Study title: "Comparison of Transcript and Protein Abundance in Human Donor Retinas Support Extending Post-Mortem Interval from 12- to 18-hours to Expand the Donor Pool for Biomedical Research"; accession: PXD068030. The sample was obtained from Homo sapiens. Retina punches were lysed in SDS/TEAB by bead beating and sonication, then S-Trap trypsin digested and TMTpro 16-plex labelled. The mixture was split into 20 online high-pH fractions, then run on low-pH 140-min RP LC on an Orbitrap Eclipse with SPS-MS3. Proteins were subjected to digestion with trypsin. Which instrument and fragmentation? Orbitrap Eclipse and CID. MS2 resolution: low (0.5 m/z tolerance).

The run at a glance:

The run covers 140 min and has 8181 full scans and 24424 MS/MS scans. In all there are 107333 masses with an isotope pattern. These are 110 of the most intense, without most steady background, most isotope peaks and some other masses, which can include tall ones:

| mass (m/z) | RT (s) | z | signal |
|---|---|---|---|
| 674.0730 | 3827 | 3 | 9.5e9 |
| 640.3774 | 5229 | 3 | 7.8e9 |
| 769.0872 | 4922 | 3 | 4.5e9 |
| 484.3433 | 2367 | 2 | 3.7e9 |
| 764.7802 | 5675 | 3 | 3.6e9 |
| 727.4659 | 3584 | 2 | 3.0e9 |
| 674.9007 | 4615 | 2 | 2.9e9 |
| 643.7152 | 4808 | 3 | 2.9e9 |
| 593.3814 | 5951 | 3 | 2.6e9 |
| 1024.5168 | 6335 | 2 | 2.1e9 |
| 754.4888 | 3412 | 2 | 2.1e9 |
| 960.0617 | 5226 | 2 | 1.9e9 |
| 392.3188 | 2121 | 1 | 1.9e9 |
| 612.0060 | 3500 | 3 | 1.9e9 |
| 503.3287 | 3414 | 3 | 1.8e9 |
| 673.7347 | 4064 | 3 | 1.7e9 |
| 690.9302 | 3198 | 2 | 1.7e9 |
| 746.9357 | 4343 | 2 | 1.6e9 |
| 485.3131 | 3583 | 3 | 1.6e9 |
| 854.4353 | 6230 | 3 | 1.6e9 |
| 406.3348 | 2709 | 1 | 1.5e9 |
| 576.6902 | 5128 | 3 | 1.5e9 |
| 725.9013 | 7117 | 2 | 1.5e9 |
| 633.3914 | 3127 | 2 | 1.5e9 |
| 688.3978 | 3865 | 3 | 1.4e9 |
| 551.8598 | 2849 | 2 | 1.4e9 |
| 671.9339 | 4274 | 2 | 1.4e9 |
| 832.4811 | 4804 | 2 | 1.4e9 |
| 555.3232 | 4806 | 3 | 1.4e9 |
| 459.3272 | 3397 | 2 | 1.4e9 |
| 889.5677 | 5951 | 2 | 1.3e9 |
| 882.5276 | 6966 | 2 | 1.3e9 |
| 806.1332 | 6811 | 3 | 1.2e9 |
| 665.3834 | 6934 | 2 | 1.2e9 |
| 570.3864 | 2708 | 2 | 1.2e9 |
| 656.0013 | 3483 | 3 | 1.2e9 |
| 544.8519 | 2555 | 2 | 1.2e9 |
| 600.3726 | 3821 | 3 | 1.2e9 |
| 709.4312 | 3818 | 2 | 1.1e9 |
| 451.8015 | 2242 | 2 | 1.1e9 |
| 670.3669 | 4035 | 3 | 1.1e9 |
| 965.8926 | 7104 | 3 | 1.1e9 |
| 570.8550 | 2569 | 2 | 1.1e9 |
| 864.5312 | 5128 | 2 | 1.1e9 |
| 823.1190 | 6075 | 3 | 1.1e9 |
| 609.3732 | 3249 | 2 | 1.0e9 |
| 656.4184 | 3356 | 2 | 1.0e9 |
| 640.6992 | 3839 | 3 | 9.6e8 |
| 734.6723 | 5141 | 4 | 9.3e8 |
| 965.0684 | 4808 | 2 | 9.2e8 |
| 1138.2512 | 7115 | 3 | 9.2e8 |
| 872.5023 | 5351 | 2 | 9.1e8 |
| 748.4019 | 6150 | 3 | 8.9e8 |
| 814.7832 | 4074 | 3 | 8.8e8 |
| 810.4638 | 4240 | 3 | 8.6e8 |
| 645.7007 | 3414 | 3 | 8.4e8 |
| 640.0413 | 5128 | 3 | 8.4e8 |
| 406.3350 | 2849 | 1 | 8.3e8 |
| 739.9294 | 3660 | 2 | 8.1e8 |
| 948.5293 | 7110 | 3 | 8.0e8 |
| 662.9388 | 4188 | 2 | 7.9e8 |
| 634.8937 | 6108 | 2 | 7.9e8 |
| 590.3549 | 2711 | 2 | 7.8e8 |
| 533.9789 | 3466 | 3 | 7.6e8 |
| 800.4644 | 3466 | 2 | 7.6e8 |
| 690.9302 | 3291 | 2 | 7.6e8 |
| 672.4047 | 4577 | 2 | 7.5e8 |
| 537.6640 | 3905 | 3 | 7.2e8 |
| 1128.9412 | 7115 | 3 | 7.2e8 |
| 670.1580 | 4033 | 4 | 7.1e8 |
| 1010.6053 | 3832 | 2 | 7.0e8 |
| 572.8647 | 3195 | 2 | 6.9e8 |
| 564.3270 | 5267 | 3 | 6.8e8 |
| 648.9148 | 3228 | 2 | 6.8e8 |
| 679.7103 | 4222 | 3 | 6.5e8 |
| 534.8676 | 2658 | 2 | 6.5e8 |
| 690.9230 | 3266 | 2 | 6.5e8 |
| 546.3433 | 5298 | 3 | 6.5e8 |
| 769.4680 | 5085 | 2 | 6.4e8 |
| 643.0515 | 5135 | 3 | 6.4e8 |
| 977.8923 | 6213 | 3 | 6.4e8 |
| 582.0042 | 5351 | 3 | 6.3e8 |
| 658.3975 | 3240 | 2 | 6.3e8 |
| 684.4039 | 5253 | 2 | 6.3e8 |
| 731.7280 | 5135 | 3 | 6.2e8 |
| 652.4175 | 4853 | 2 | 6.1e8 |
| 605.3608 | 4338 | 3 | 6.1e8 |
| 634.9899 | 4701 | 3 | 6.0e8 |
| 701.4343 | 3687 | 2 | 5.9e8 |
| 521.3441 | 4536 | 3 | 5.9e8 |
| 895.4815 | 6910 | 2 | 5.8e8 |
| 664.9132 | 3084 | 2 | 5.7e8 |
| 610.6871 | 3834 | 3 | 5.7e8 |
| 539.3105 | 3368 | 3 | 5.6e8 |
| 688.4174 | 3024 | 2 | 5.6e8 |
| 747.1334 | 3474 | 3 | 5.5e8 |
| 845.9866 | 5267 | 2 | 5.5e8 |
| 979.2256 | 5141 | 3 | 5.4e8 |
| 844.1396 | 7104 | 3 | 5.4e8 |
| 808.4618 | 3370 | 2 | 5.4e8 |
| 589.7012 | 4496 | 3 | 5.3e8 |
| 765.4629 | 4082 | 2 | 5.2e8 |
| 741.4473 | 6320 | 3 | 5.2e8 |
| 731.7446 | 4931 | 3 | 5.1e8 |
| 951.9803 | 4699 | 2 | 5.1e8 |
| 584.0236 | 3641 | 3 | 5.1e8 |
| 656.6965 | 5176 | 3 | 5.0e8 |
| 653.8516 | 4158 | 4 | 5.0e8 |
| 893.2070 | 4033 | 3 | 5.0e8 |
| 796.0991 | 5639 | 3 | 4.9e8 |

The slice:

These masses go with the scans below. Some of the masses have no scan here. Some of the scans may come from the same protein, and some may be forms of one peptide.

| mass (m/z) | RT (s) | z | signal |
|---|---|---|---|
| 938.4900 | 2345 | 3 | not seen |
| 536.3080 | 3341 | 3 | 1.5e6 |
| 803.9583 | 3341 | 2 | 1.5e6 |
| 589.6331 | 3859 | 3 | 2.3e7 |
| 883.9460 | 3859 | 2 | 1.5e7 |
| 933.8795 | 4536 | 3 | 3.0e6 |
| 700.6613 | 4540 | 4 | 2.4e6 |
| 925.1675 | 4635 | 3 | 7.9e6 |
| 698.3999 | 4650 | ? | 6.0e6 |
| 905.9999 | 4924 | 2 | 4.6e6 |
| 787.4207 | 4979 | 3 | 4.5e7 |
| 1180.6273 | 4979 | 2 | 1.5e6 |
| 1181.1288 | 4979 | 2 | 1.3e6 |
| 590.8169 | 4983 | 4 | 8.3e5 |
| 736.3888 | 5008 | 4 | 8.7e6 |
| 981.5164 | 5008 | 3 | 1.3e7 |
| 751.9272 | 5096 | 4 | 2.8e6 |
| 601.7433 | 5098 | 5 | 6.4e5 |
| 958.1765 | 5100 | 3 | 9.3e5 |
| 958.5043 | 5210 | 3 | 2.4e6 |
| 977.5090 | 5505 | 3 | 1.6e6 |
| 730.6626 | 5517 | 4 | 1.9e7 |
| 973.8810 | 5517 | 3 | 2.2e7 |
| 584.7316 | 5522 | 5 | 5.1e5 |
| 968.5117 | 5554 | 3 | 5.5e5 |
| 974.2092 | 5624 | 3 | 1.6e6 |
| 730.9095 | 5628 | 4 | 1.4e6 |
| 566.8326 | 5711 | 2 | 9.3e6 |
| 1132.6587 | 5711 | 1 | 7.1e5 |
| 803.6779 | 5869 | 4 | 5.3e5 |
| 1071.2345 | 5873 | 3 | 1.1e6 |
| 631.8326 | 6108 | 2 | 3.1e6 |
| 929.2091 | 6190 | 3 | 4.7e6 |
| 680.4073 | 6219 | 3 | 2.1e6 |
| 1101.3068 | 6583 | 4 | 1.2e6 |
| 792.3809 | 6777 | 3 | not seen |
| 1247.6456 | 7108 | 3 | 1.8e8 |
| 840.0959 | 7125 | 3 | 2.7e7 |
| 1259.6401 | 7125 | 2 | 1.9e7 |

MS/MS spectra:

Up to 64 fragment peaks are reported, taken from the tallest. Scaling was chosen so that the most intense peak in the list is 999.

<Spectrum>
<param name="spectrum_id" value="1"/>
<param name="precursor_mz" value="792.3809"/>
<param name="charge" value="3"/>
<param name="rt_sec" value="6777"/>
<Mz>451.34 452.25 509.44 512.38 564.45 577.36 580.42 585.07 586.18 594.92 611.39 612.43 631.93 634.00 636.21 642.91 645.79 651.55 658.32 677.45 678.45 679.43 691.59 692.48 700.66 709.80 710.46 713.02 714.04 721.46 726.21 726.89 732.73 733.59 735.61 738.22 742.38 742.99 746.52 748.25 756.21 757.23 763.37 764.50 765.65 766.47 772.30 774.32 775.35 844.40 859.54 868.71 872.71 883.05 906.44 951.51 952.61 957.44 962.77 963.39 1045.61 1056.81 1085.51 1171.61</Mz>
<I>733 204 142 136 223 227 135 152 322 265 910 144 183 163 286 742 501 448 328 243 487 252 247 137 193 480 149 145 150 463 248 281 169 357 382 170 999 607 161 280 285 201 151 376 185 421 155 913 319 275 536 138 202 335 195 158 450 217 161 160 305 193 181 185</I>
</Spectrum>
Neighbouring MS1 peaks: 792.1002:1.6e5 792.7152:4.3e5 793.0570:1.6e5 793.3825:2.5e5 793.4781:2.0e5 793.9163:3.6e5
Explained peaks:
- y1, 451.34
- y1+i, 452.25
- y5^2, 509.44
- y2, 611.39
- y2+i, 612.43
- y7^2, 645.79
- b5, 658.32
- y8^2, 709.80
- y9^2, 766.47
- y3, 774.32
- y3+i, 775.35
- b6, 844.40
- y10^2, 859.54
- b13^2, 883.05
- y11^2, 952.61
- b7, 957.44
- y12^2, 1045.61
- b8, 1085.51
Peptide call: DAVWWWLQC(+57.02)IQDYC(+57.02)K(+304.21)
Est. probability: 99%

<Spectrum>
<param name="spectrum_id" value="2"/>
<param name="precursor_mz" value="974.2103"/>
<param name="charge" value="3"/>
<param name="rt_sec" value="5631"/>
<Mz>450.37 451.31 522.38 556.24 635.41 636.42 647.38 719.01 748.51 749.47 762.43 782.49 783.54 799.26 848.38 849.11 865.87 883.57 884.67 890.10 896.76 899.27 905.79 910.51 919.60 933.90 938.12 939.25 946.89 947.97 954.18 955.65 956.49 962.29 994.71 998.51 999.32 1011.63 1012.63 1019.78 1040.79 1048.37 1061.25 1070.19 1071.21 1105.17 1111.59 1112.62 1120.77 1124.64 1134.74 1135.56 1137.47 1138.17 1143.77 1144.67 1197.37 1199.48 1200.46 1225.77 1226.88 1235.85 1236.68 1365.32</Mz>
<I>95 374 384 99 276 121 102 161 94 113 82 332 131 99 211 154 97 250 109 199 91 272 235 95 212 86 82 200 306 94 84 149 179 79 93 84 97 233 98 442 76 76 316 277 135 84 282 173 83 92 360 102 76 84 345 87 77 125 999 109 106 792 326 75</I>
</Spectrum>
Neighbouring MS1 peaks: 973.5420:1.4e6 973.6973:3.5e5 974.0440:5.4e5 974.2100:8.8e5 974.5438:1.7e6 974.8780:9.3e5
Explained peaks:
- b6^2, 450.37
- y1, 451.31
- y2, 522.38
- b8^2, 556.24
- y3, 635.41
- y3+i, 636.42
- b4, 647.38
- b11^2, 719.01
- b5, 762.43
- y4, 782.49
- y4+i, 783.54
- b13^2, 848.38
- y5, 883.57
- y5+i, 884.67
- b14-H2O^2, 890.10
- y13^2, 905.79
- b15^2, 955.65
- y14^2, 962.29
- b7, 998.51
- y6, 1011.63
- y6+i, 1012.63
- b16^2, 1019.78
- b17-H2O^2, 1061.25
- b17^2, 1070.19
- b8, 1111.59
- b8+i, 1112.62
- y7, 1124.64
- b18-H2O^2, 1134.74
- y17^2, 1137.47
- b18^2, 1143.77
- b19^2, 1200.46
- y8, 1225.77
- y8+i, 1226.88
- b20^2, 1235.85
Peptide call: (+304.21)-VGADN(+0.98)HVLPLDC(+57.02)VTLQTFLAK(+304.21)
Est. probability: 98%

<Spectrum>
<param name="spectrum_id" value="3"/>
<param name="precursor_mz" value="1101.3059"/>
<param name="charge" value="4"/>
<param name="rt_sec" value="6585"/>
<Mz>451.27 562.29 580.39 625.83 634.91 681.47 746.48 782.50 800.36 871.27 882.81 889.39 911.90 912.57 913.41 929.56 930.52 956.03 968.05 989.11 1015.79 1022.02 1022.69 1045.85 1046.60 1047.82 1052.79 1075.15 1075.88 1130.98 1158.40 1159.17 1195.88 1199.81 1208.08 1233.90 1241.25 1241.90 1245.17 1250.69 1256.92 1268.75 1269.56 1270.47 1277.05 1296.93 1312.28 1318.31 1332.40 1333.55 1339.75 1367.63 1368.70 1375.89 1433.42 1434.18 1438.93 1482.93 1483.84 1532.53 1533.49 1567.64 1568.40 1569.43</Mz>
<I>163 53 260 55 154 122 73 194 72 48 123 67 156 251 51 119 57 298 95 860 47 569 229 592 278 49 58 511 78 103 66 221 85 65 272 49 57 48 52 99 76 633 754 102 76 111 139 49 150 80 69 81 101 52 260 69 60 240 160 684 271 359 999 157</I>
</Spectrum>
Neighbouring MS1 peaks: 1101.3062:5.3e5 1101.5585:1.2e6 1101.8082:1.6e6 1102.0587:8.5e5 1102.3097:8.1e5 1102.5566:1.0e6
Explained peaks:
- y1, 451.27
- y2-H2O, 562.29
- y2, 580.39
- y8^2, 634.91
- y3, 681.47
- y4, 782.50
- y5-NH3, 912.57
- y5-NH3+i, 913.41
- y5, 929.56
- y5+i, 930.52
- b14^2, 968.05
- y30^3, 1245.17
- y8-H2O, 1250.69
- y8, 1268.75
- b20^2, 1332.40
- y9, 1339.75
- b21^2, 1367.63
- b22^2, 1433.42
- y10, 1438.93
- b23^2, 1482.93
- b24^2, 1532.53
- b25^2, 1567.64
Peptide call: (+304.21)-DSYGASSPWC(+57.02)DYQLRPNFTIAMVVAPELFTTEK(+304.21)
Est. probability: 90%

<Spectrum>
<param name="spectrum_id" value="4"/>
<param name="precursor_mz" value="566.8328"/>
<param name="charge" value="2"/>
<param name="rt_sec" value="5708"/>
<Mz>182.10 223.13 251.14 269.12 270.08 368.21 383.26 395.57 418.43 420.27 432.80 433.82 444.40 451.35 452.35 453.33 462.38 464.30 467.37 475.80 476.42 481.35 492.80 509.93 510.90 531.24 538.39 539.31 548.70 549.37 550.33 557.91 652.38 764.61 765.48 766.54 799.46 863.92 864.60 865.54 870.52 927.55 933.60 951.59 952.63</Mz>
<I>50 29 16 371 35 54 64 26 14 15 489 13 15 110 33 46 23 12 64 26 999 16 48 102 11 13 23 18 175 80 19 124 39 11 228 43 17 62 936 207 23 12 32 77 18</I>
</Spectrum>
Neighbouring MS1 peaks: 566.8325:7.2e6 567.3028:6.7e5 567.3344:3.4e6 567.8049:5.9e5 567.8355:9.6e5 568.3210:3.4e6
Explained peaks:
- y1, 182.10
- y2, 269.12
- y3, 368.21
- p-H2O^2, 557.91
- b3, 652.38
- b4, 765.48
- b4+i, 766.54
- b5, 864.60
- b5+i, 865.54
- b6-H2O, 933.60
- b6, 951.59
- b6+i, 952.63
Peptide call: (+304.21)-LSFLVSY
Est. probability: 99%

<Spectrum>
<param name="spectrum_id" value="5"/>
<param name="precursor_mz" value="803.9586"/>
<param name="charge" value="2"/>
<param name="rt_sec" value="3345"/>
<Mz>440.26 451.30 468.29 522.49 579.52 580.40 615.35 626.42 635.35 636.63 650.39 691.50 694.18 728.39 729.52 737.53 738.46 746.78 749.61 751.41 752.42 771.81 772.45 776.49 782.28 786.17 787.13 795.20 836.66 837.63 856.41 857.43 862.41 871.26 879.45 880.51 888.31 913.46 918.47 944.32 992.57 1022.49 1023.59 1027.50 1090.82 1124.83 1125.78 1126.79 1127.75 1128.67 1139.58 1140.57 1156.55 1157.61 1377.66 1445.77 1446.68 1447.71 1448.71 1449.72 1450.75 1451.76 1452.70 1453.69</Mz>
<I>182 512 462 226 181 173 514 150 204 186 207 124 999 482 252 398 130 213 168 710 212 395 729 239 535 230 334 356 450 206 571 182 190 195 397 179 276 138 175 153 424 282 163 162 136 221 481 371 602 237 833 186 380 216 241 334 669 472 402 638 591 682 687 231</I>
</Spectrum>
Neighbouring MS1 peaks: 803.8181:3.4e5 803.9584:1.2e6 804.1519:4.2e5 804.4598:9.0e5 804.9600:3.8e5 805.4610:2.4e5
Explained peaks:
- a1, 440.26
- y1, 451.30
- b1, 468.29
- b2, 615.35
- b3, 728.39
- b3+i, 729.52
- y4, 751.41
- y4+i, 752.42
- p-H2O^2, 795.20
- b4, 856.41
- b4+i, 857.43
- y5-NH3, 862.41
- y5, 879.45
- y5+i, 880.51
- b5, 913.46
- y6, 992.57
- b6, 1027.50
- y7, 1139.58
- y7+i, 1140.57
- b7, 1156.55
- b7+i, 1157.61
Peptide call: (+304.21)-YFLQGNEK(+304.21)
Est. probability: 99%

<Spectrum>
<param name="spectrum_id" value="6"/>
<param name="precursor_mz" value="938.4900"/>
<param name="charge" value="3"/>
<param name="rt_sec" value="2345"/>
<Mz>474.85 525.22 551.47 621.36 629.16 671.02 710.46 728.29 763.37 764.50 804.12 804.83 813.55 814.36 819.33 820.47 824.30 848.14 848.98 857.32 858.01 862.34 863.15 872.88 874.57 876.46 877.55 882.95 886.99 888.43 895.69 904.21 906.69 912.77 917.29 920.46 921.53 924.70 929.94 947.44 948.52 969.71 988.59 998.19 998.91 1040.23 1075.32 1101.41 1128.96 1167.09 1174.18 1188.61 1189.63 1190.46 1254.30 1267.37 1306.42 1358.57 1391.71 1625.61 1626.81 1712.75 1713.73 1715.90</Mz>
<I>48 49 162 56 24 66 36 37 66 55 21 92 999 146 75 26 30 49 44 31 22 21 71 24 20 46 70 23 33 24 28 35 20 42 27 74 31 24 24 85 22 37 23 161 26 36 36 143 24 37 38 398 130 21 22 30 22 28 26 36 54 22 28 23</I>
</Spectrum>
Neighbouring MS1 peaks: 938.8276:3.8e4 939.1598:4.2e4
Explained peaks:
- y9^2, 551.47
- y5, 763.37
- y15^2 or b16^2, 813.55
- b6, 819.33
- b6+i, 820.47
- b7, 876.46
- y17^2, 877.55
- b8, 947.44
- b8+i, 948.52
- y8, 988.59
- y20^2, 998.19
- y9, 1101.41
- y10, 1188.61
- y10+i, 1189.63
- b17, 1712.75
- b17+i, 1713.73
Peptide call: (+304.21)-GETGAVGAP(+15.99)GAP(+15.99)GPP(+15.99)GSP(+15.99)GPAGPTGK(+304.21)
Est. probability: 35%

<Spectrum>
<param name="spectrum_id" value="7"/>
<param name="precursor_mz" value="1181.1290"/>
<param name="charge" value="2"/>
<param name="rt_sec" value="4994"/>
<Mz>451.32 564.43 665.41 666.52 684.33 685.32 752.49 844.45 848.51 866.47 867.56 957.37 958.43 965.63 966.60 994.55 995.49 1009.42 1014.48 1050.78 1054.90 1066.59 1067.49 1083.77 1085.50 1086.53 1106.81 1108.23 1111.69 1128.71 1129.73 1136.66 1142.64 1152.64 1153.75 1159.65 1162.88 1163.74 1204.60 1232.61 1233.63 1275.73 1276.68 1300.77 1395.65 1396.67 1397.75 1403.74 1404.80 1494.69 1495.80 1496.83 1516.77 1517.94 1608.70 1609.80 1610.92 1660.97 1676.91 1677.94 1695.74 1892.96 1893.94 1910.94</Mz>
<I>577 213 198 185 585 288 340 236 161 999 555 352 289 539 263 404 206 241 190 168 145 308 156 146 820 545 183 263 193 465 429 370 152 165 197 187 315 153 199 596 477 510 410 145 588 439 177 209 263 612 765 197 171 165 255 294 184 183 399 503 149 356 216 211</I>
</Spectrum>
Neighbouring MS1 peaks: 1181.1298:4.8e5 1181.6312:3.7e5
Explained peaks:
- y1, 451.32
- y2, 564.43
- y3, 665.41
- b3, 684.33
- b3+i, 685.32
- y4, 752.49
- b4, 844.45
- y5-H2O, 848.51
- y5, 866.47
- y5+i, 867.56
- b5, 957.37
- y6, 965.63
- y6+i, 966.60
- b6, 1085.50
- b6+i, 1086.53
- y7-NH3, 1111.69
- y7, 1128.71
- a7, 1204.60
- b7, 1232.61
- b7+i, 1233.63
- y8, 1275.73
- y8+i, 1276.68
- b8, 1395.65
- b8+i, 1396.67
- y9, 1403.74
- b9, 1494.69
- y10, 1516.77
- y10+i, 1517.94
- b10, 1608.70
- b10+i, 1609.80
- y11, 1676.91
- y11+i, 1677.94
- b11, 1695.74
- y13, 1892.96
- y13+i, 1893.94
Peptide call: (+304.21)-YTDC(+57.02)LQFYVNSTLK(+304.21) with an M+1 precursor
Est. probability: 99%

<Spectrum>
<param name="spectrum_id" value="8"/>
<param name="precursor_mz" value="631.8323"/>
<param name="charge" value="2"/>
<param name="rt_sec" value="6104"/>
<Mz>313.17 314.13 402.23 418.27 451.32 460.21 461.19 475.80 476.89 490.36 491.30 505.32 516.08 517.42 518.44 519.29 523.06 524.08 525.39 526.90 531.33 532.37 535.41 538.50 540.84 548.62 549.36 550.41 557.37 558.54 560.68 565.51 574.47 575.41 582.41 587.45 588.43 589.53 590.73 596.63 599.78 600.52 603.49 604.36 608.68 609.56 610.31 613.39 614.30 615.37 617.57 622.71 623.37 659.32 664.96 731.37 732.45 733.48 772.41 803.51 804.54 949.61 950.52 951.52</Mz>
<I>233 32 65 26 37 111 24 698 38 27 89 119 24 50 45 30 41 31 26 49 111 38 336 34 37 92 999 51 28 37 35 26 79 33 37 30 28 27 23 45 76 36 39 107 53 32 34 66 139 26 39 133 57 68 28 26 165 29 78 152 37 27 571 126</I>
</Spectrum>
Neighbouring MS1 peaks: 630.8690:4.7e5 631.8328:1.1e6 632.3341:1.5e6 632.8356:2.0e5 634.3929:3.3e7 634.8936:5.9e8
Explained peaks:
- y2, 313.17
- y3, 460.21
- y3+i, 461.19
- b1, 491.30
- y4, 531.33
- y4+i, 532.37
- b2, 604.36
- p-H2O^2, 622.71
- y5, 659.32
- b3, 732.45
- b3+i, 733.48
- y6, 772.41
- b4, 803.51
- b4+i, 804.54
- b5, 950.52
- b5+i, 951.52
Peptide call: (+304.21)-WLQAM(+15.99)FF
Est. probability: 99%

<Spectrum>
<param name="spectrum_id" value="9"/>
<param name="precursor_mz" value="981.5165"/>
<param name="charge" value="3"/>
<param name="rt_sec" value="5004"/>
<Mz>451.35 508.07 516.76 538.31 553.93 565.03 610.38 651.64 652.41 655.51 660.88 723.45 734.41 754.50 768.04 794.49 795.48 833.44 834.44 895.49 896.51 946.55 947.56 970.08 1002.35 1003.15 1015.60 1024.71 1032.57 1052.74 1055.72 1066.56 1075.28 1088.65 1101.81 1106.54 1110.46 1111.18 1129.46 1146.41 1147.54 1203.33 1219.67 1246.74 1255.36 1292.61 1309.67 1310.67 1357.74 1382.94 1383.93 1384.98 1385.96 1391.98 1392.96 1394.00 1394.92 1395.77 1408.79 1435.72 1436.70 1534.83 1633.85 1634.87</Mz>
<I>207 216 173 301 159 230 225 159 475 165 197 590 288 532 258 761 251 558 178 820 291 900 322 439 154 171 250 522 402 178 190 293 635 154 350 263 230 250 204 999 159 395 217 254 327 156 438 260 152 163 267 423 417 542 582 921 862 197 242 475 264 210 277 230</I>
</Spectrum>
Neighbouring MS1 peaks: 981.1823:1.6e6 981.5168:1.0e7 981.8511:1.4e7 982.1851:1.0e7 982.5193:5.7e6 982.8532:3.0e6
Explained peaks:
- y1, 451.35
- y7^2, 516.76
- y2, 538.31
- b6^2, 553.93
- b7^2, 610.38
- y3, 652.41
- y9^2, 655.51
- y4, 723.45
- b3, 734.41
- y11^2, 754.50
- b10^2, 768.04
- y5, 794.49
- y5+i, 795.48
- b4, 833.44
- b4+i, 834.44
- y6, 895.49
- y6+i, 896.51
- b5, 946.55
- b5+i, 947.56
- b14-H2O^2 or y7-NH3, 1015.60
- b14^2, 1024.71
- y7, 1032.57
- y16^2, 1055.72
- b15^2, 1075.28
- b6, 1106.54
- b16^2, 1110.46
- b17^2, 1146.41
- b18^2, 1203.33
- b7, 1219.67
- b19^2, 1246.74
- y19^2, 1255.36
- y9-NH3 or a8, 1292.61
- y9, 1309.67
- y9+i, 1310.67
- y10, 1408.79
- b9, 1435.72
- b9+i, 1436.70
- b10, 1534.83
- b11, 1633.85
- b11+i, 1634.87
Peptide call: (+304.21)-EWNVIC(+57.02)ITDVVYNHTAANSK(+304.21)
Est. probability: 99%

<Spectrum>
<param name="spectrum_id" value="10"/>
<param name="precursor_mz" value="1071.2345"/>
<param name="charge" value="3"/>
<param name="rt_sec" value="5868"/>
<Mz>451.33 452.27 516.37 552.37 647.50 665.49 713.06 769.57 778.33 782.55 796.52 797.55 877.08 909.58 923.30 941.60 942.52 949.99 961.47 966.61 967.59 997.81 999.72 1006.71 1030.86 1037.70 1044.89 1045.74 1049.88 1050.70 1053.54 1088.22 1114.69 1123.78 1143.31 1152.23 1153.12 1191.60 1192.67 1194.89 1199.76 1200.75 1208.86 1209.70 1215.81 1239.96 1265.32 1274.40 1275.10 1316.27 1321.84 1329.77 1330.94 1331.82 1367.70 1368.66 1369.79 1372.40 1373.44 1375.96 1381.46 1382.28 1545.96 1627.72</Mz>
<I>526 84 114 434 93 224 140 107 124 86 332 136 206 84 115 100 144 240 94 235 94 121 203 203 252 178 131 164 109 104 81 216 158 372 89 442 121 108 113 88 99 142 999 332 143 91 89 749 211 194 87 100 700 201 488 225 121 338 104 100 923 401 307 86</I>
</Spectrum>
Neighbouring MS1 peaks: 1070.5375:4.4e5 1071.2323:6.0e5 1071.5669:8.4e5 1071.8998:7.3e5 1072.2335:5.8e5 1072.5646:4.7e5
Explained peaks:
- y1, 451.33
- y1+i, 452.27
- y2, 552.37
- y3-H2O, 647.50
- y3, 665.49
- y4, 796.52
- y4+i, 797.55
- y5, 909.58
- y14^2, 923.30
- b15^2, 949.99
- y6, 966.61
- y6+i, 967.59
- b16^2, 1006.71
- y7, 1037.70
- b17^2, 1088.22
- b18-H2O^2, 1114.69
- b18^2, 1123.78
- b19-H2O^2, 1143.31
- b19^2, 1152.23
- b8-H2O, 1191.60
- y19^2, 1194.89
- b20-H2O^2, 1199.76
- y8, 1200.75
- b20^2, 1208.86
- b21-H2O^2, 1265.32
- b21^2, 1274.40
- b22-H2O^2, 1321.84
- b22^2, 1330.94
- b10, 1367.70
- b10+i, 1368.66
- b23-H2O^2, 1372.40
- b23^2, 1381.46
- b12, 1627.72
Peptide call: (+304.21)-TVDGM(+15.99)QQEGTPYTGILYAGIMLTK(+304.21)
Est. probability: 99%

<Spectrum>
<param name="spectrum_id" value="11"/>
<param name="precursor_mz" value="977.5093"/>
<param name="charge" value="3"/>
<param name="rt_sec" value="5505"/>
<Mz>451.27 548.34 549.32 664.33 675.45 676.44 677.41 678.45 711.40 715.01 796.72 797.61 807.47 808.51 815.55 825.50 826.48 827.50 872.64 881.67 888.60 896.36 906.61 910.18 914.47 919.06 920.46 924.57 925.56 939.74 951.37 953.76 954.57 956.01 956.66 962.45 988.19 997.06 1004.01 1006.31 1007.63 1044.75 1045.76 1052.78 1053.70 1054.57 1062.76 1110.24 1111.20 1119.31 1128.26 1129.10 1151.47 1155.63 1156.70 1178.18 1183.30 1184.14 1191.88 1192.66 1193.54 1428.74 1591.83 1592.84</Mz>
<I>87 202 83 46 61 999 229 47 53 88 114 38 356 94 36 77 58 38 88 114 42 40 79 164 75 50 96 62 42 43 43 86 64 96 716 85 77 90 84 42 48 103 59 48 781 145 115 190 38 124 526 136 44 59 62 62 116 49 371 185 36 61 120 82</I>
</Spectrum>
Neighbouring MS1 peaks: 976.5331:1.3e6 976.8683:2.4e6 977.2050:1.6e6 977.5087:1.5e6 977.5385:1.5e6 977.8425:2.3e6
Explained peaks:
- y1, 451.27
- y3, 676.44
- y3+i, 677.41
- b10^2, 715.01
- b11^2, 796.72
- y4, 807.47
- y4+i, 808.51
- b4, 815.55
- b13-H2O^2, 881.67
- y14^2, 888.60
- b14-H2O^2, 910.18
- b5, 914.47
- b14^2, 919.06
- y5, 920.46
- b15-H2O^2, 953.76
- b15^2, 962.45
- b16-H2O^2, 997.06
- y6, 1007.63
- b17-H2O^2, 1053.70
- b17^2, 1062.76
- b18-H2O^2, 1119.31
- b18^2, 1128.26
- y8, 1151.47
- b7, 1155.63
- b10, 1428.74
- b11, 1591.83
- b11+i, 1592.84
Peptide call: (+304.21)-EFSFVQLSDAYSTGSSLMPQK(+304.21)
Est. probability: 98%

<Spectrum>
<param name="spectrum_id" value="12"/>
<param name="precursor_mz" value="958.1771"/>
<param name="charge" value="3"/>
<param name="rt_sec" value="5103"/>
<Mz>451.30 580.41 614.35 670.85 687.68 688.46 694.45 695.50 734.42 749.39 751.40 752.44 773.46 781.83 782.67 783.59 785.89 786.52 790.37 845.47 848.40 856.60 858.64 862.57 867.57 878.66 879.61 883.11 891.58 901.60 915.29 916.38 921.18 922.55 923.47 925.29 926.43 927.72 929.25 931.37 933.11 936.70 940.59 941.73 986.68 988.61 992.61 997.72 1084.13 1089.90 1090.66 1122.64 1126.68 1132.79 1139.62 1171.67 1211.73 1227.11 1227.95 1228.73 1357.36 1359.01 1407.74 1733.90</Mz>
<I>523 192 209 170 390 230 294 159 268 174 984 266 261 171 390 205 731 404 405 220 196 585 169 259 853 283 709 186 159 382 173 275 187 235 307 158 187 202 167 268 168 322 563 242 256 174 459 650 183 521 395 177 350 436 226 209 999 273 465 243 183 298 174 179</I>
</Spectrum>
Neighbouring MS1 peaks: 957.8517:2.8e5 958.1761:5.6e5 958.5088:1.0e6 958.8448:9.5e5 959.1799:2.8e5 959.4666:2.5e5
Compared with scan 5, this peptide measures about 1265.61 Da heavier. The peaks in common include that scan's y1, y4, y5, y6 and y7. Moved by the same mass: that scan's b1 to 1733.90 (b12 here).
Explained peaks:
- y1, 451.30
- y2, 580.41
- y3, 694.45
- y3+i, 695.50
- y4-NH3, 734.42
- y4, 751.40
- y4+i, 752.44
- b4, 773.46
- b11^2, 785.89
- b12-H2O^2, 858.64
- b12^2, 867.57
- y5, 879.61
- b5, 901.60
- y14^2, 986.68
- b6, 988.61
- y6, 992.61
- b14^2, 997.72
- b16^2, 1089.90
- y7-NH3, 1122.64
- b8, 1132.79
- y7, 1139.62
- b18^2, 1211.73
- y18^2, 1227.95
- b10, 1407.74
- b12, 1733.90
Peptide call: (+304.21)-LNLQQSGSFQYYFLQGNEK(+304.21)
Est. probability: 99%

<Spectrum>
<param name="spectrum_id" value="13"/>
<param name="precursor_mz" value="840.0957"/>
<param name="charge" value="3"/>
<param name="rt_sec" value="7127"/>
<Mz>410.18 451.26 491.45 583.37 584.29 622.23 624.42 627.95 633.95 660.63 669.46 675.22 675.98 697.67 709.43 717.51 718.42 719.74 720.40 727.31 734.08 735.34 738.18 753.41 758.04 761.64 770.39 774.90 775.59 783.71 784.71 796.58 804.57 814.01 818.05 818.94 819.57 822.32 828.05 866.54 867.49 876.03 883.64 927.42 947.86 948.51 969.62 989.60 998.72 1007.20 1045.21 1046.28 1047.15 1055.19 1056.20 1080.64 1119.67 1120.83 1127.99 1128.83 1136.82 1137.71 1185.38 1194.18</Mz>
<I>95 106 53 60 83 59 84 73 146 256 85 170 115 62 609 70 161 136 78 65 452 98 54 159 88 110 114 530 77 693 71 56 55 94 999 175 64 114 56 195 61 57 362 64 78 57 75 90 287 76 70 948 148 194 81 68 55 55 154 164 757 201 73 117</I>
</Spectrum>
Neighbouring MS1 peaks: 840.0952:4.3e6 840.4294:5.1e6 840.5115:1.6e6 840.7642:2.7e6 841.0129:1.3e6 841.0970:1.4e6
Explained peaks:
- y3, 410.18
- y5, 624.42
- b10^2, 719.74
- y6-H2O, 735.34
- y6, 753.41
- b11-H2O^2, 761.64
- b11^2, 770.39
- b12-H2O^2, 818.05
- y7, 866.54
- y7+i, 867.49
- b13^2, 883.64
- b15-H2O^2, 989.60
- b15^2, 998.72
- b16-H2O^2, 1046.28
- b16^2, 1055.19
- y9, 1080.64
- b17^2, 1136.82
- b18^2, 1194.18
Peptide call: (+304.21)-SC(+57.02)ETQAWSIATILETLYDL
Est. probability: 90%

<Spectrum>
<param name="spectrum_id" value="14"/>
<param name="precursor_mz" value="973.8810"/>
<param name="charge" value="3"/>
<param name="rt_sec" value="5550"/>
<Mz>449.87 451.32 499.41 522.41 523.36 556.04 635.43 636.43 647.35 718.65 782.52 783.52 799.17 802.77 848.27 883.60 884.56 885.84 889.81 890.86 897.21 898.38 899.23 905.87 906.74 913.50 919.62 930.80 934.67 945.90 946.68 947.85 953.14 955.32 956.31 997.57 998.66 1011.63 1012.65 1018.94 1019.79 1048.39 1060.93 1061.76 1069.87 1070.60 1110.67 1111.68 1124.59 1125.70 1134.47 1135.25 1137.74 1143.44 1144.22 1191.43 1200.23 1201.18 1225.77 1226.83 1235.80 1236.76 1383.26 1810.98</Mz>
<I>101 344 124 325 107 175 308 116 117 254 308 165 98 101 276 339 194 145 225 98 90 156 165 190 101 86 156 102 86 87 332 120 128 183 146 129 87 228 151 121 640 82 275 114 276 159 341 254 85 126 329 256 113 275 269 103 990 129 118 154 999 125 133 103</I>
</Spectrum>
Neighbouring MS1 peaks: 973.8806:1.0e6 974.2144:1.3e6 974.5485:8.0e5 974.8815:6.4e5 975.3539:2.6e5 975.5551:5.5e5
Compared with scan 2, the neutral mass is about 0.99 Da lighter. Recurring here: that scan's y2, y3, y4, y5, y6, y7, y8 and y13^2.
Explained peaks:
- b6^2, 449.87
- y1, 451.32
- b7^2, 499.41
- y2, 522.41
- y2+i, 523.36
- b8^2, 556.04
- y3, 635.43
- y3+i, 636.43
- b4, 647.35
- b11^2, 718.65
- y4, 782.52
- y4+i, 783.52
- b13^2 or y12-H2O^2, 848.27
- y5, 883.60
- y5+i, 884.56
- b14^2 or b6, 898.38
- y13^2, 905.87
- y14-H2O^2, 953.14
- b15^2, 955.32
- b7, 997.57
- b7+i, 998.66
- y6, 1011.63
- y6+i, 1012.65
- b16^2, 1018.94
- b17^2, 1069.87
- b8, 1110.67
- b8+i, 1111.68
- y7, 1124.59
- b18^2, 1143.44
- y8, 1225.77
Peptide call: (+304.21)-VGADNHVLPLDC(+57.02)VTLQTFLAK(+304.21)
Est. probability: 99%

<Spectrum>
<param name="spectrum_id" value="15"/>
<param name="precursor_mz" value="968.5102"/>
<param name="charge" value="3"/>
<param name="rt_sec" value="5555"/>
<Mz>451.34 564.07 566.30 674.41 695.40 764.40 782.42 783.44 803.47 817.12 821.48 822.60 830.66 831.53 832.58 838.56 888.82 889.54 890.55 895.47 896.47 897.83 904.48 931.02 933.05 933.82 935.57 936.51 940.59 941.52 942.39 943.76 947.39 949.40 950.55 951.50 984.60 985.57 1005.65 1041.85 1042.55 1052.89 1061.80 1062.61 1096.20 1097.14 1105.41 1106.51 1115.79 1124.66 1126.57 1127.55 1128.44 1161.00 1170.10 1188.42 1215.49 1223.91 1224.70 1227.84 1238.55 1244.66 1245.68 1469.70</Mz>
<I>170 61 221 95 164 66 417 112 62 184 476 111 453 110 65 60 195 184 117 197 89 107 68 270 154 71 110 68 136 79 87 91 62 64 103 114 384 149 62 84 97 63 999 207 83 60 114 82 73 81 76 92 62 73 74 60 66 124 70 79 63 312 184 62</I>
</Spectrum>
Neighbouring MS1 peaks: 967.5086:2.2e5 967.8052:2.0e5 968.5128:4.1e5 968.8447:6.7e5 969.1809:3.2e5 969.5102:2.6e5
Explained peaks:
- y1, 451.34
- y2, 566.30
- b4, 674.41
- y3, 695.40
- y4-H2O, 764.40
- y4, 782.42
- y4+i, 783.44
- b5-H2O, 803.47
- b11^2, 817.12
- b5, 821.48
- b5+i, 822.60
- y11^2, 830.66
- y5, 895.47
- y5+i, 896.47
- y13-H2O^2, 951.50
- b6, 984.60
- b6+i, 985.57
- y14^2, 1041.85
- b15^2, 1061.80
- b16-H2O^2, 1096.20
- b16^2, 1105.41
- y15^2, 1115.79
- y7, 1124.66
- b8, 1244.66
- b8+i, 1245.68
- b10, 1469.70
Peptide call: (+304.21)-NVGVFYPYPQYFTQLSEDK(+304.21)
Est. probability: 99%

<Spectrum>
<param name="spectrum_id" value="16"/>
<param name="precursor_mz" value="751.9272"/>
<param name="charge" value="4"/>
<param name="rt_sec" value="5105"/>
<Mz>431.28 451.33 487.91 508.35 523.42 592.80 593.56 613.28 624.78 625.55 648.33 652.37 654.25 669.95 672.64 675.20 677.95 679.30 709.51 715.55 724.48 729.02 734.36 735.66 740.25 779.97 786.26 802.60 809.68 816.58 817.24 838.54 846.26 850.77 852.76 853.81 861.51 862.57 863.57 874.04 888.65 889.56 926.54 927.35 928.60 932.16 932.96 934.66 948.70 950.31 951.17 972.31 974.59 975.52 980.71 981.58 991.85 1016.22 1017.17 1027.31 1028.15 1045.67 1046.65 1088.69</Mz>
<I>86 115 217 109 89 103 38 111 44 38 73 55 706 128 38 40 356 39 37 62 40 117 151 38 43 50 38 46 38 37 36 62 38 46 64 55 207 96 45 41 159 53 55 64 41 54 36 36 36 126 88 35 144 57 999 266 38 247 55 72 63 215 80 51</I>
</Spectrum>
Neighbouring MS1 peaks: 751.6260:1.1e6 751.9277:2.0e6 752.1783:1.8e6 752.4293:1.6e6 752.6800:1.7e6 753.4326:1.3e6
Explained peaks:
- b5^2, 431.28
- y1, 451.33
- b6^2, 487.91
- b7^2, 523.42
- y13^3, 592.80
- y15^3, 654.25
- y16^3, 677.95
- b5, 861.51
- b5+i, 862.57
- y13^2, 888.65
- y14^2, 932.16
- b6, 974.59
- b6+i, 975.52
- y15^2, 980.71
- y16^2, 1016.22
- b7, 1045.67
- b7+i, 1046.65
Peptide call: (+304.21)-NTLDLIAPSPADAQHWVLGLHK(+304.21)
Est. probability: 90%

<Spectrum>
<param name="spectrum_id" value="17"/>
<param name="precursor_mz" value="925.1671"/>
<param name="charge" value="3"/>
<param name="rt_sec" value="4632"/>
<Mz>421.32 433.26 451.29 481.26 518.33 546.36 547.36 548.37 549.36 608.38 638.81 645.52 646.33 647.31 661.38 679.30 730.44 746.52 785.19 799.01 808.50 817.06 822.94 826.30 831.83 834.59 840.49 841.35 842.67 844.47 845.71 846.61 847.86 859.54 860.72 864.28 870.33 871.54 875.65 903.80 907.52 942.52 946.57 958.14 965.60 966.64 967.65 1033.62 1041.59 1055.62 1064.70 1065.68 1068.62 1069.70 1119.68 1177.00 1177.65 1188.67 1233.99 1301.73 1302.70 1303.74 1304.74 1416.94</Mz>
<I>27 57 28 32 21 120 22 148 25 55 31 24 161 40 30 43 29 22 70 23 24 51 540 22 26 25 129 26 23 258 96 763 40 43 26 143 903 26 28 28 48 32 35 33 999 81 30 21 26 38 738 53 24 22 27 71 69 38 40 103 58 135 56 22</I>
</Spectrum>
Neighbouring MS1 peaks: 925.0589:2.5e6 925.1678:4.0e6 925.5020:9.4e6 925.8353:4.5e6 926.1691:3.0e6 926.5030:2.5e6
Explained peaks:
- y4, 421.32
- b2, 433.26
- a3, 518.33
- b3, 546.36
- b3+i, 547.36
- b4, 645.52
- y6, 646.33
- y6+i, 647.31
- b5, 746.52
- y11^2, 799.01
- y8, 844.47
- b6, 859.54
- b6+i, 860.72
- b7, 946.57
- y15^2, 958.14
- b13^2, 965.60
- b8, 1033.62
- b15^2, 1064.70
- b10, 1177.65
Peptide call: (+304.21)-GAIVTISSGSC(+57.02)C(+57.02)K(+304.21)PTPQLAAF
Est. probability: 99%

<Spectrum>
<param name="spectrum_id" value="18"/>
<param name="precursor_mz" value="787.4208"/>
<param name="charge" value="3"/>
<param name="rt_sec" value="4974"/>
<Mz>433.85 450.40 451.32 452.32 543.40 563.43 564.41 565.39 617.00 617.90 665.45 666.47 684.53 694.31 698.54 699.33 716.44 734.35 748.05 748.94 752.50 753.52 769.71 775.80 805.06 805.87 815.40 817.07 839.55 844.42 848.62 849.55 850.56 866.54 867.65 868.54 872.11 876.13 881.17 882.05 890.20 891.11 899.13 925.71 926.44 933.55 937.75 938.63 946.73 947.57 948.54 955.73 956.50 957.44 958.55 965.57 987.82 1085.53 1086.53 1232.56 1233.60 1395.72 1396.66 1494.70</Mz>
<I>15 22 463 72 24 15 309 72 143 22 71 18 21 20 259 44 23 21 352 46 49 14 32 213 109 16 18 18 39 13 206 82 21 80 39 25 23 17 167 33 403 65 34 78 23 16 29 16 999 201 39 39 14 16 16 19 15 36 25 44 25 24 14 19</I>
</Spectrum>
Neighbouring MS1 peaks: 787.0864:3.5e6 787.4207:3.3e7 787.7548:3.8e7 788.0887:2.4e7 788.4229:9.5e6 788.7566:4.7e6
Explained peaks:
- y1, 451.32
- y1+i, 452.32
- y2, 564.41
- y2+i, 565.39
- b7^2, 617.00
- y3, 665.45
- y3+i, 666.47
- b8^2, 698.54
- b9^2, 748.05
- y4, 752.50
- y4+i, 753.52
- b10^2, 805.06
- b4, 844.42
- b11^2 or y5-H2O, 848.62
- y5, 866.54
- y5+i, 867.65
- b12-H2O^2, 890.20
- b12^2, 899.13
- b13-H2O^2 or y13^2, 946.73
- b5, 957.44
- y6, 965.57
- b6, 1085.53
- b6+i, 1086.53
- b7, 1232.56
- b7+i, 1233.60
- b8, 1395.72
- b8+i, 1396.66
- b9, 1494.70
Peptide call: (+304.21)-YTDC(+57.02)LQFYVNSTLK(+304.21)
Est. probability: 99%

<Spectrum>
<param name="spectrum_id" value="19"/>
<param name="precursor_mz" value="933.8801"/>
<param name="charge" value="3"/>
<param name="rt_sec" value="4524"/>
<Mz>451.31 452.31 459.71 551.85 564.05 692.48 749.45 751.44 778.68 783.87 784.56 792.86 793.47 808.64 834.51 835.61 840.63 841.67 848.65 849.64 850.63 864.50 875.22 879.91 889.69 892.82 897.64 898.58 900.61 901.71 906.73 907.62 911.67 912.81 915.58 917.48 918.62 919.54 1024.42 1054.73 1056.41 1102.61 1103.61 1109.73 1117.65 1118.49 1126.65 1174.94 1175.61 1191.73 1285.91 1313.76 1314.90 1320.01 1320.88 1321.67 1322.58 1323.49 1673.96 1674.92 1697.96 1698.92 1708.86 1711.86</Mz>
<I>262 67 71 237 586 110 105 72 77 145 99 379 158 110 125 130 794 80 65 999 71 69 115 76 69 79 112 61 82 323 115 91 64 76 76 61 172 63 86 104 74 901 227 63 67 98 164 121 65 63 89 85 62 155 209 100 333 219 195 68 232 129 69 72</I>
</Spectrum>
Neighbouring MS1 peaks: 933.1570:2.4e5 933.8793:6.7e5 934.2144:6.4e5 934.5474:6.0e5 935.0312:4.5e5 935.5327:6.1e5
Explained peaks:
- y1, 451.31
- y1+i, 452.31
- y5^2, 459.71
- y7^2, 551.85
- b7^2, 564.05
- y3, 692.48
- b11^2, 749.45
- b12^2, 792.86
- b13-H2O^2, 840.63
- b13^2, 849.64
- y5-H2O, 900.61
- y5, 918.62
- y5+i, 919.54
- b17^2, 1054.73
- y7, 1102.61
- y7+i, 1103.61
- b18^2, 1118.49
- b7, 1126.65
- b19^2, 1174.94
- y19^2, 1191.73
- y13, 1673.96
- y13+i, 1674.92
- b13, 1697.96
- b13+i, 1698.92
Peptide call: (+304.21)-LLNRPLDGVTNSLPSPEQLK(+304.21)
Est. probability: 99%

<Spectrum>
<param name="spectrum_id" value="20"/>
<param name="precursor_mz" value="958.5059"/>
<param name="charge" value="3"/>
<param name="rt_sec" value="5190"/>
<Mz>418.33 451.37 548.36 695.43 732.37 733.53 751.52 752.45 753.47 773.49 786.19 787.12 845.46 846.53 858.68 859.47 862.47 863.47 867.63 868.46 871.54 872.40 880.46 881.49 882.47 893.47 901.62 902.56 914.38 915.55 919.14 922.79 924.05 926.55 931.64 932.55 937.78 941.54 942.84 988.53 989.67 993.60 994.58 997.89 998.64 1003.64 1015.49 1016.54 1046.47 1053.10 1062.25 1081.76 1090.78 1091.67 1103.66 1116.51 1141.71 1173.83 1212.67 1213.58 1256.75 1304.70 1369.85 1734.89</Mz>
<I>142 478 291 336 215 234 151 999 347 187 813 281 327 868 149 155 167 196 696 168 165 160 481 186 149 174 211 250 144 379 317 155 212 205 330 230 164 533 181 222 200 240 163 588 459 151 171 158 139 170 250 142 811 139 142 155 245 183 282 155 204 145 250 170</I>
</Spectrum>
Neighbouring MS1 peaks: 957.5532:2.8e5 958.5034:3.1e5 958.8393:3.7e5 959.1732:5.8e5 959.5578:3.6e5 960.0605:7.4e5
Relative to scan 12, this peptide measures about 0.99 Da heavier. Shared peaks include scan 12's b4, b5, b11^2, b12^2, b14^2 and y1.
Explained peaks:
- b1, 418.33
- y1, 451.37
- y3, 695.43
- y4, 752.45
- y4+i, 753.47
- b4, 773.49
- b11^2, 786.19
- b12-H2O^2, 858.68
- y5-H2O or y11-H2O^2, 862.47
- y5-NH3, 863.47
- b12^2, 867.63
- y11^2, 871.54
- y5, 880.46
- y5+i, 881.49
- b5, 901.62
- b6 or b14-H2O^2, 988.53
- y6, 993.60
- y6+i, 994.58
- b14^2, 997.89
Peptide call: (+304.21)-LNLQQSGSFQYYFLQGN(+0.98)EK(+304.21)
Est. probability: 95%

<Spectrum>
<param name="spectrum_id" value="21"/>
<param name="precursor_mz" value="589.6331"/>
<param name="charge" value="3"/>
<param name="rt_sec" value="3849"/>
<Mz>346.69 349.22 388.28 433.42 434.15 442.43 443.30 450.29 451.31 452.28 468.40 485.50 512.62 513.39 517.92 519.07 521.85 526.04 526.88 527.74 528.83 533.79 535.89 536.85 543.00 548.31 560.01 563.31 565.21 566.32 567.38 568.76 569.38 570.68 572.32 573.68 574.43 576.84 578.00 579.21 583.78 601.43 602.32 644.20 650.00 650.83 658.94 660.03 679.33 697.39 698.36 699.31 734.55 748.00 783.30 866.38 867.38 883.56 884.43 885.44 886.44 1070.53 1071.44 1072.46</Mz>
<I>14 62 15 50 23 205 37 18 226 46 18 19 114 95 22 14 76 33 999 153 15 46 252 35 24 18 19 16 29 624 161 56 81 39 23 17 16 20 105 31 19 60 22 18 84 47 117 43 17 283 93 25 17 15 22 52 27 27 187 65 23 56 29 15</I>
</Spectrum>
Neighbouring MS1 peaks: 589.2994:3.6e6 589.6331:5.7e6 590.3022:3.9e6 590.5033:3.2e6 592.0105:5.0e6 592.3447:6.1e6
Explained peaks:
- y3^2, 349.22
- y4^2, 442.43
- y1, 451.31
- b6-H2O^2, 526.88
- b6^2, 535.89
- y2 or b2, 566.32
- b8-H2O^2 or y8-NH3^2, 650.00
- b8^2, 658.94
- y3, 697.39
- b4, 783.30
- y4, 883.56
- b5, 884.43
- b5+i, 885.44
- b6, 1070.53
- b6+i, 1071.44
Peptide call: (+304.21)-FNC(+57.02)GTWMDK(+304.21)
Est. probability: 99%

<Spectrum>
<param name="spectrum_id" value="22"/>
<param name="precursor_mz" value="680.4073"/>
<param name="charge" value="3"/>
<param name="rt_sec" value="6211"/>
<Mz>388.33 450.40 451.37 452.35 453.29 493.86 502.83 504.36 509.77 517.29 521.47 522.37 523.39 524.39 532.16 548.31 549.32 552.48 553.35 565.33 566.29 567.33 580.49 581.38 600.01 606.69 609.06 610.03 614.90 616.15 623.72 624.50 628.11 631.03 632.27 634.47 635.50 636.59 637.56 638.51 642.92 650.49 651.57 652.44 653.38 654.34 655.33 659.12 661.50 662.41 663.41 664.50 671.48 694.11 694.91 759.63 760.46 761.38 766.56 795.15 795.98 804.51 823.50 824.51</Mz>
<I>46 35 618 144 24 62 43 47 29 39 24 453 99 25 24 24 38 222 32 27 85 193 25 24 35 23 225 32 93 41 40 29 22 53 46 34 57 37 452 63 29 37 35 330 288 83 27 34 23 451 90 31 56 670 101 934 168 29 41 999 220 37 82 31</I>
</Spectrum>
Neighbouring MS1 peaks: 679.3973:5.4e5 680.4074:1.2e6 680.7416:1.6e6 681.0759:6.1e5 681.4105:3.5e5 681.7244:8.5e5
Explained peaks:
- y1, 451.37
- y1+i, 452.35
- y2, 522.37
- y2+i, 523.39
- b8^2, 552.48
- b9^2, 609.06
- b10^2, 637.56
- b11^2, 694.11
- b12^2, 759.63
- y4, 766.56
- b13^2, 795.15
- b5, 804.51
- y5, 823.50
- y5+i, 824.51
Peptide call: (+304.21)-VGEDVSLVLGIMAK(+304.21)
Est. probability: 90%

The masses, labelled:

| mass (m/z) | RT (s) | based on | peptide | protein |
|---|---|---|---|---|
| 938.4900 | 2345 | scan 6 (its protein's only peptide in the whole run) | (+304.21)-GETGAVGAP(+15.99)GAP(+15.99)GPP(+15.99)GSP(+15.99)GPAGPTGK(+304.21) (only a guess) | COL2A1, if the peptide is right (rests on one peptide) |
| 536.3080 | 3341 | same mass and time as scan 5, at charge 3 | (+304.21)-YFLQGNEK(+304.21) | AGL |
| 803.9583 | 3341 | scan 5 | (+304.21)-YFLQGNEK(+304.21) | AGL |
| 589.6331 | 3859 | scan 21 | (+304.21)-FNC(+57.02)GTWMDK(+304.21) | AGL |
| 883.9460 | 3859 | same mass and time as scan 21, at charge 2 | (+304.21)-FNC(+57.02)GTWMDK(+304.21) | AGL |
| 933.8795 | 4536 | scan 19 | (+304.21)-LLNRPLDGVTNSLPSPEQLK(+304.21) | PLCD1 |
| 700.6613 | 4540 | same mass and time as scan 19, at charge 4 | (+304.21)-LLNRPLDGVTNSLPSPEQLK(+304.21) | PLCD1 |
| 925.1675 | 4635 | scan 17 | (+304.21)-GAIVTISSGSC(+57.02)C(+57.02)K(+304.21)PTPQLAAF | HSDL1 |
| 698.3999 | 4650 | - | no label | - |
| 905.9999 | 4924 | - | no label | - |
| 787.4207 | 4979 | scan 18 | (+304.21)-YTDC(+57.02)LQFYVNSTLK(+304.21) | RTN1 (or a close relative) |
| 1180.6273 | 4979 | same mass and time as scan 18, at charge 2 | (+304.21)-YTDC(+57.02)LQFYVNSTLK(+304.21) | RTN1 (or a close relative) |
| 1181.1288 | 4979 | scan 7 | (+304.21)-YTDC(+57.02)LQFYVNSTLK(+304.21) with an M+1 precursor | RTN1 (or a close relative) |
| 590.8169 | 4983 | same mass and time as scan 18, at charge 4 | (+304.21)-YTDC(+57.02)LQFYVNSTLK(+304.21) | RTN1 (or a close relative) |
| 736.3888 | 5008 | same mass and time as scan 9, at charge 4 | (+304.21)-EWNVIC(+57.02)ITDVVYNHTAANSK(+304.21) | AGL |
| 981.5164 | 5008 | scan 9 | (+304.21)-EWNVIC(+57.02)ITDVVYNHTAANSK(+304.21) | AGL |
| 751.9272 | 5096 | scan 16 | (+304.21)-NTLDLIAPSPADAQHWVLGLHK(+304.21) | PLCD1 |
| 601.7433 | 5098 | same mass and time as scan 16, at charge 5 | (+304.21)-NTLDLIAPSPADAQHWVLGLHK(+304.21) | PLCD1 |
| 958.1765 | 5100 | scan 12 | (+304.21)-LNLQQSGSFQYYFLQGNEK(+304.21) | AGL |
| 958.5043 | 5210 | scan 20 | (+304.21)-LNLQQSGSFQYYFLQGN(+0.98)EK(+304.21) | AGL |
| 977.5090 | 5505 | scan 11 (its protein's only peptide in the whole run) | (+304.21)-EFSFVQLSDAYSTGSSLMPQK(+304.21) | ASL (rests on one peptide) |
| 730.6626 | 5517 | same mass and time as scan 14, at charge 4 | (+304.21)-VGADNHVLPLDC(+57.02)VTLQTFLAK(+304.21) | AGL |
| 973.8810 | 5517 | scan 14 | (+304.21)-VGADNHVLPLDC(+57.02)VTLQTFLAK(+304.21) | AGL |
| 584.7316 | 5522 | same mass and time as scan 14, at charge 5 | (+304.21)-VGADNHVLPLDC(+57.02)VTLQTFLAK(+304.21) | AGL |
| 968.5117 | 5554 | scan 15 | (+304.21)-NVGVFYPYPQYFTQLSEDK(+304.21) | HSDL1 |
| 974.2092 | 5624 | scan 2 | (+304.21)-VGADN(+0.98)HVLPLDC(+57.02)VTLQTFLAK(+304.21) | AGL |
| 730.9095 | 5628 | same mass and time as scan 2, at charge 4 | (+304.21)-VGADN(+0.98)HVLPLDC(+57.02)VTLQTFLAK(+304.21) | AGL |
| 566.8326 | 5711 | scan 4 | (+304.21)-LSFLVSY | QARS1 |
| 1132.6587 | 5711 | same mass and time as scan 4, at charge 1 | (+304.21)-LSFLVSY | QARS1 |
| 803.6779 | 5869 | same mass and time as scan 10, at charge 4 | (+304.21)-TVDGM(+15.99)QQEGTPYTGILYAGIMLTK(+304.21) | GART |
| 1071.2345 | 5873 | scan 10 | (+304.21)-TVDGM(+15.99)QQEGTPYTGILYAGIMLTK(+304.21) | GART |
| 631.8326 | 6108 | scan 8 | (+304.21)-WLQAM(+15.99)FF | AGL |
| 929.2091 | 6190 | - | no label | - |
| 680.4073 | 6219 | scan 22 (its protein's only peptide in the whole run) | (+304.21)-VGEDVSLVLGIMAK(+304.21) | NLRX1 (rests on one peptide) |
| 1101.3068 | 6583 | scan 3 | (+304.21)-DSYGASSPWC(+57.02)DYQLRPNFTIAMVVAPELFTTEK(+304.21) | AGL |
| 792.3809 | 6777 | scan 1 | DAVWWWLQC(+57.02)IQDYC(+57.02)K(+304.21) | AGL |
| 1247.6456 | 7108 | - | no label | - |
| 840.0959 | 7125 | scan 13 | (+304.21)-SC(+57.02)ETQAWSIATILETLYDL | AGL |
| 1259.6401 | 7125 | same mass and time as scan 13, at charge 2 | (+304.21)-SC(+57.02)ETQAWSIATILETLYDL | AGL |

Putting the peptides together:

- Scans 1, 2, 3, 5, 8, 9, 12, 13, 14, 20 and 21: 9 peptides of Glycogen debranching enzyme (AGL, P35573). These scans cover residues 83-101, 115-135, 207-226, 987-993, 1152-1166, 1254-1262, 1364-1396 and 1514-1532 of its 1532 residues.
- Scans 15 and 17: 2 peptides of Inactive hydroxysteroid dehydrogenase-like protein 1 (HSDL1, Q3SXM5). These scans cover residues 151-169 and 198-218 of its 330 residues.
- Scans 16 and 19: 2 peptides of 1-phosphatidylinositol 4,5-bisphosphate phosphodiesterase delta-1 (PLCD1, P51178). These scans cover residues 106-127 and 413-432 of its 756 residues.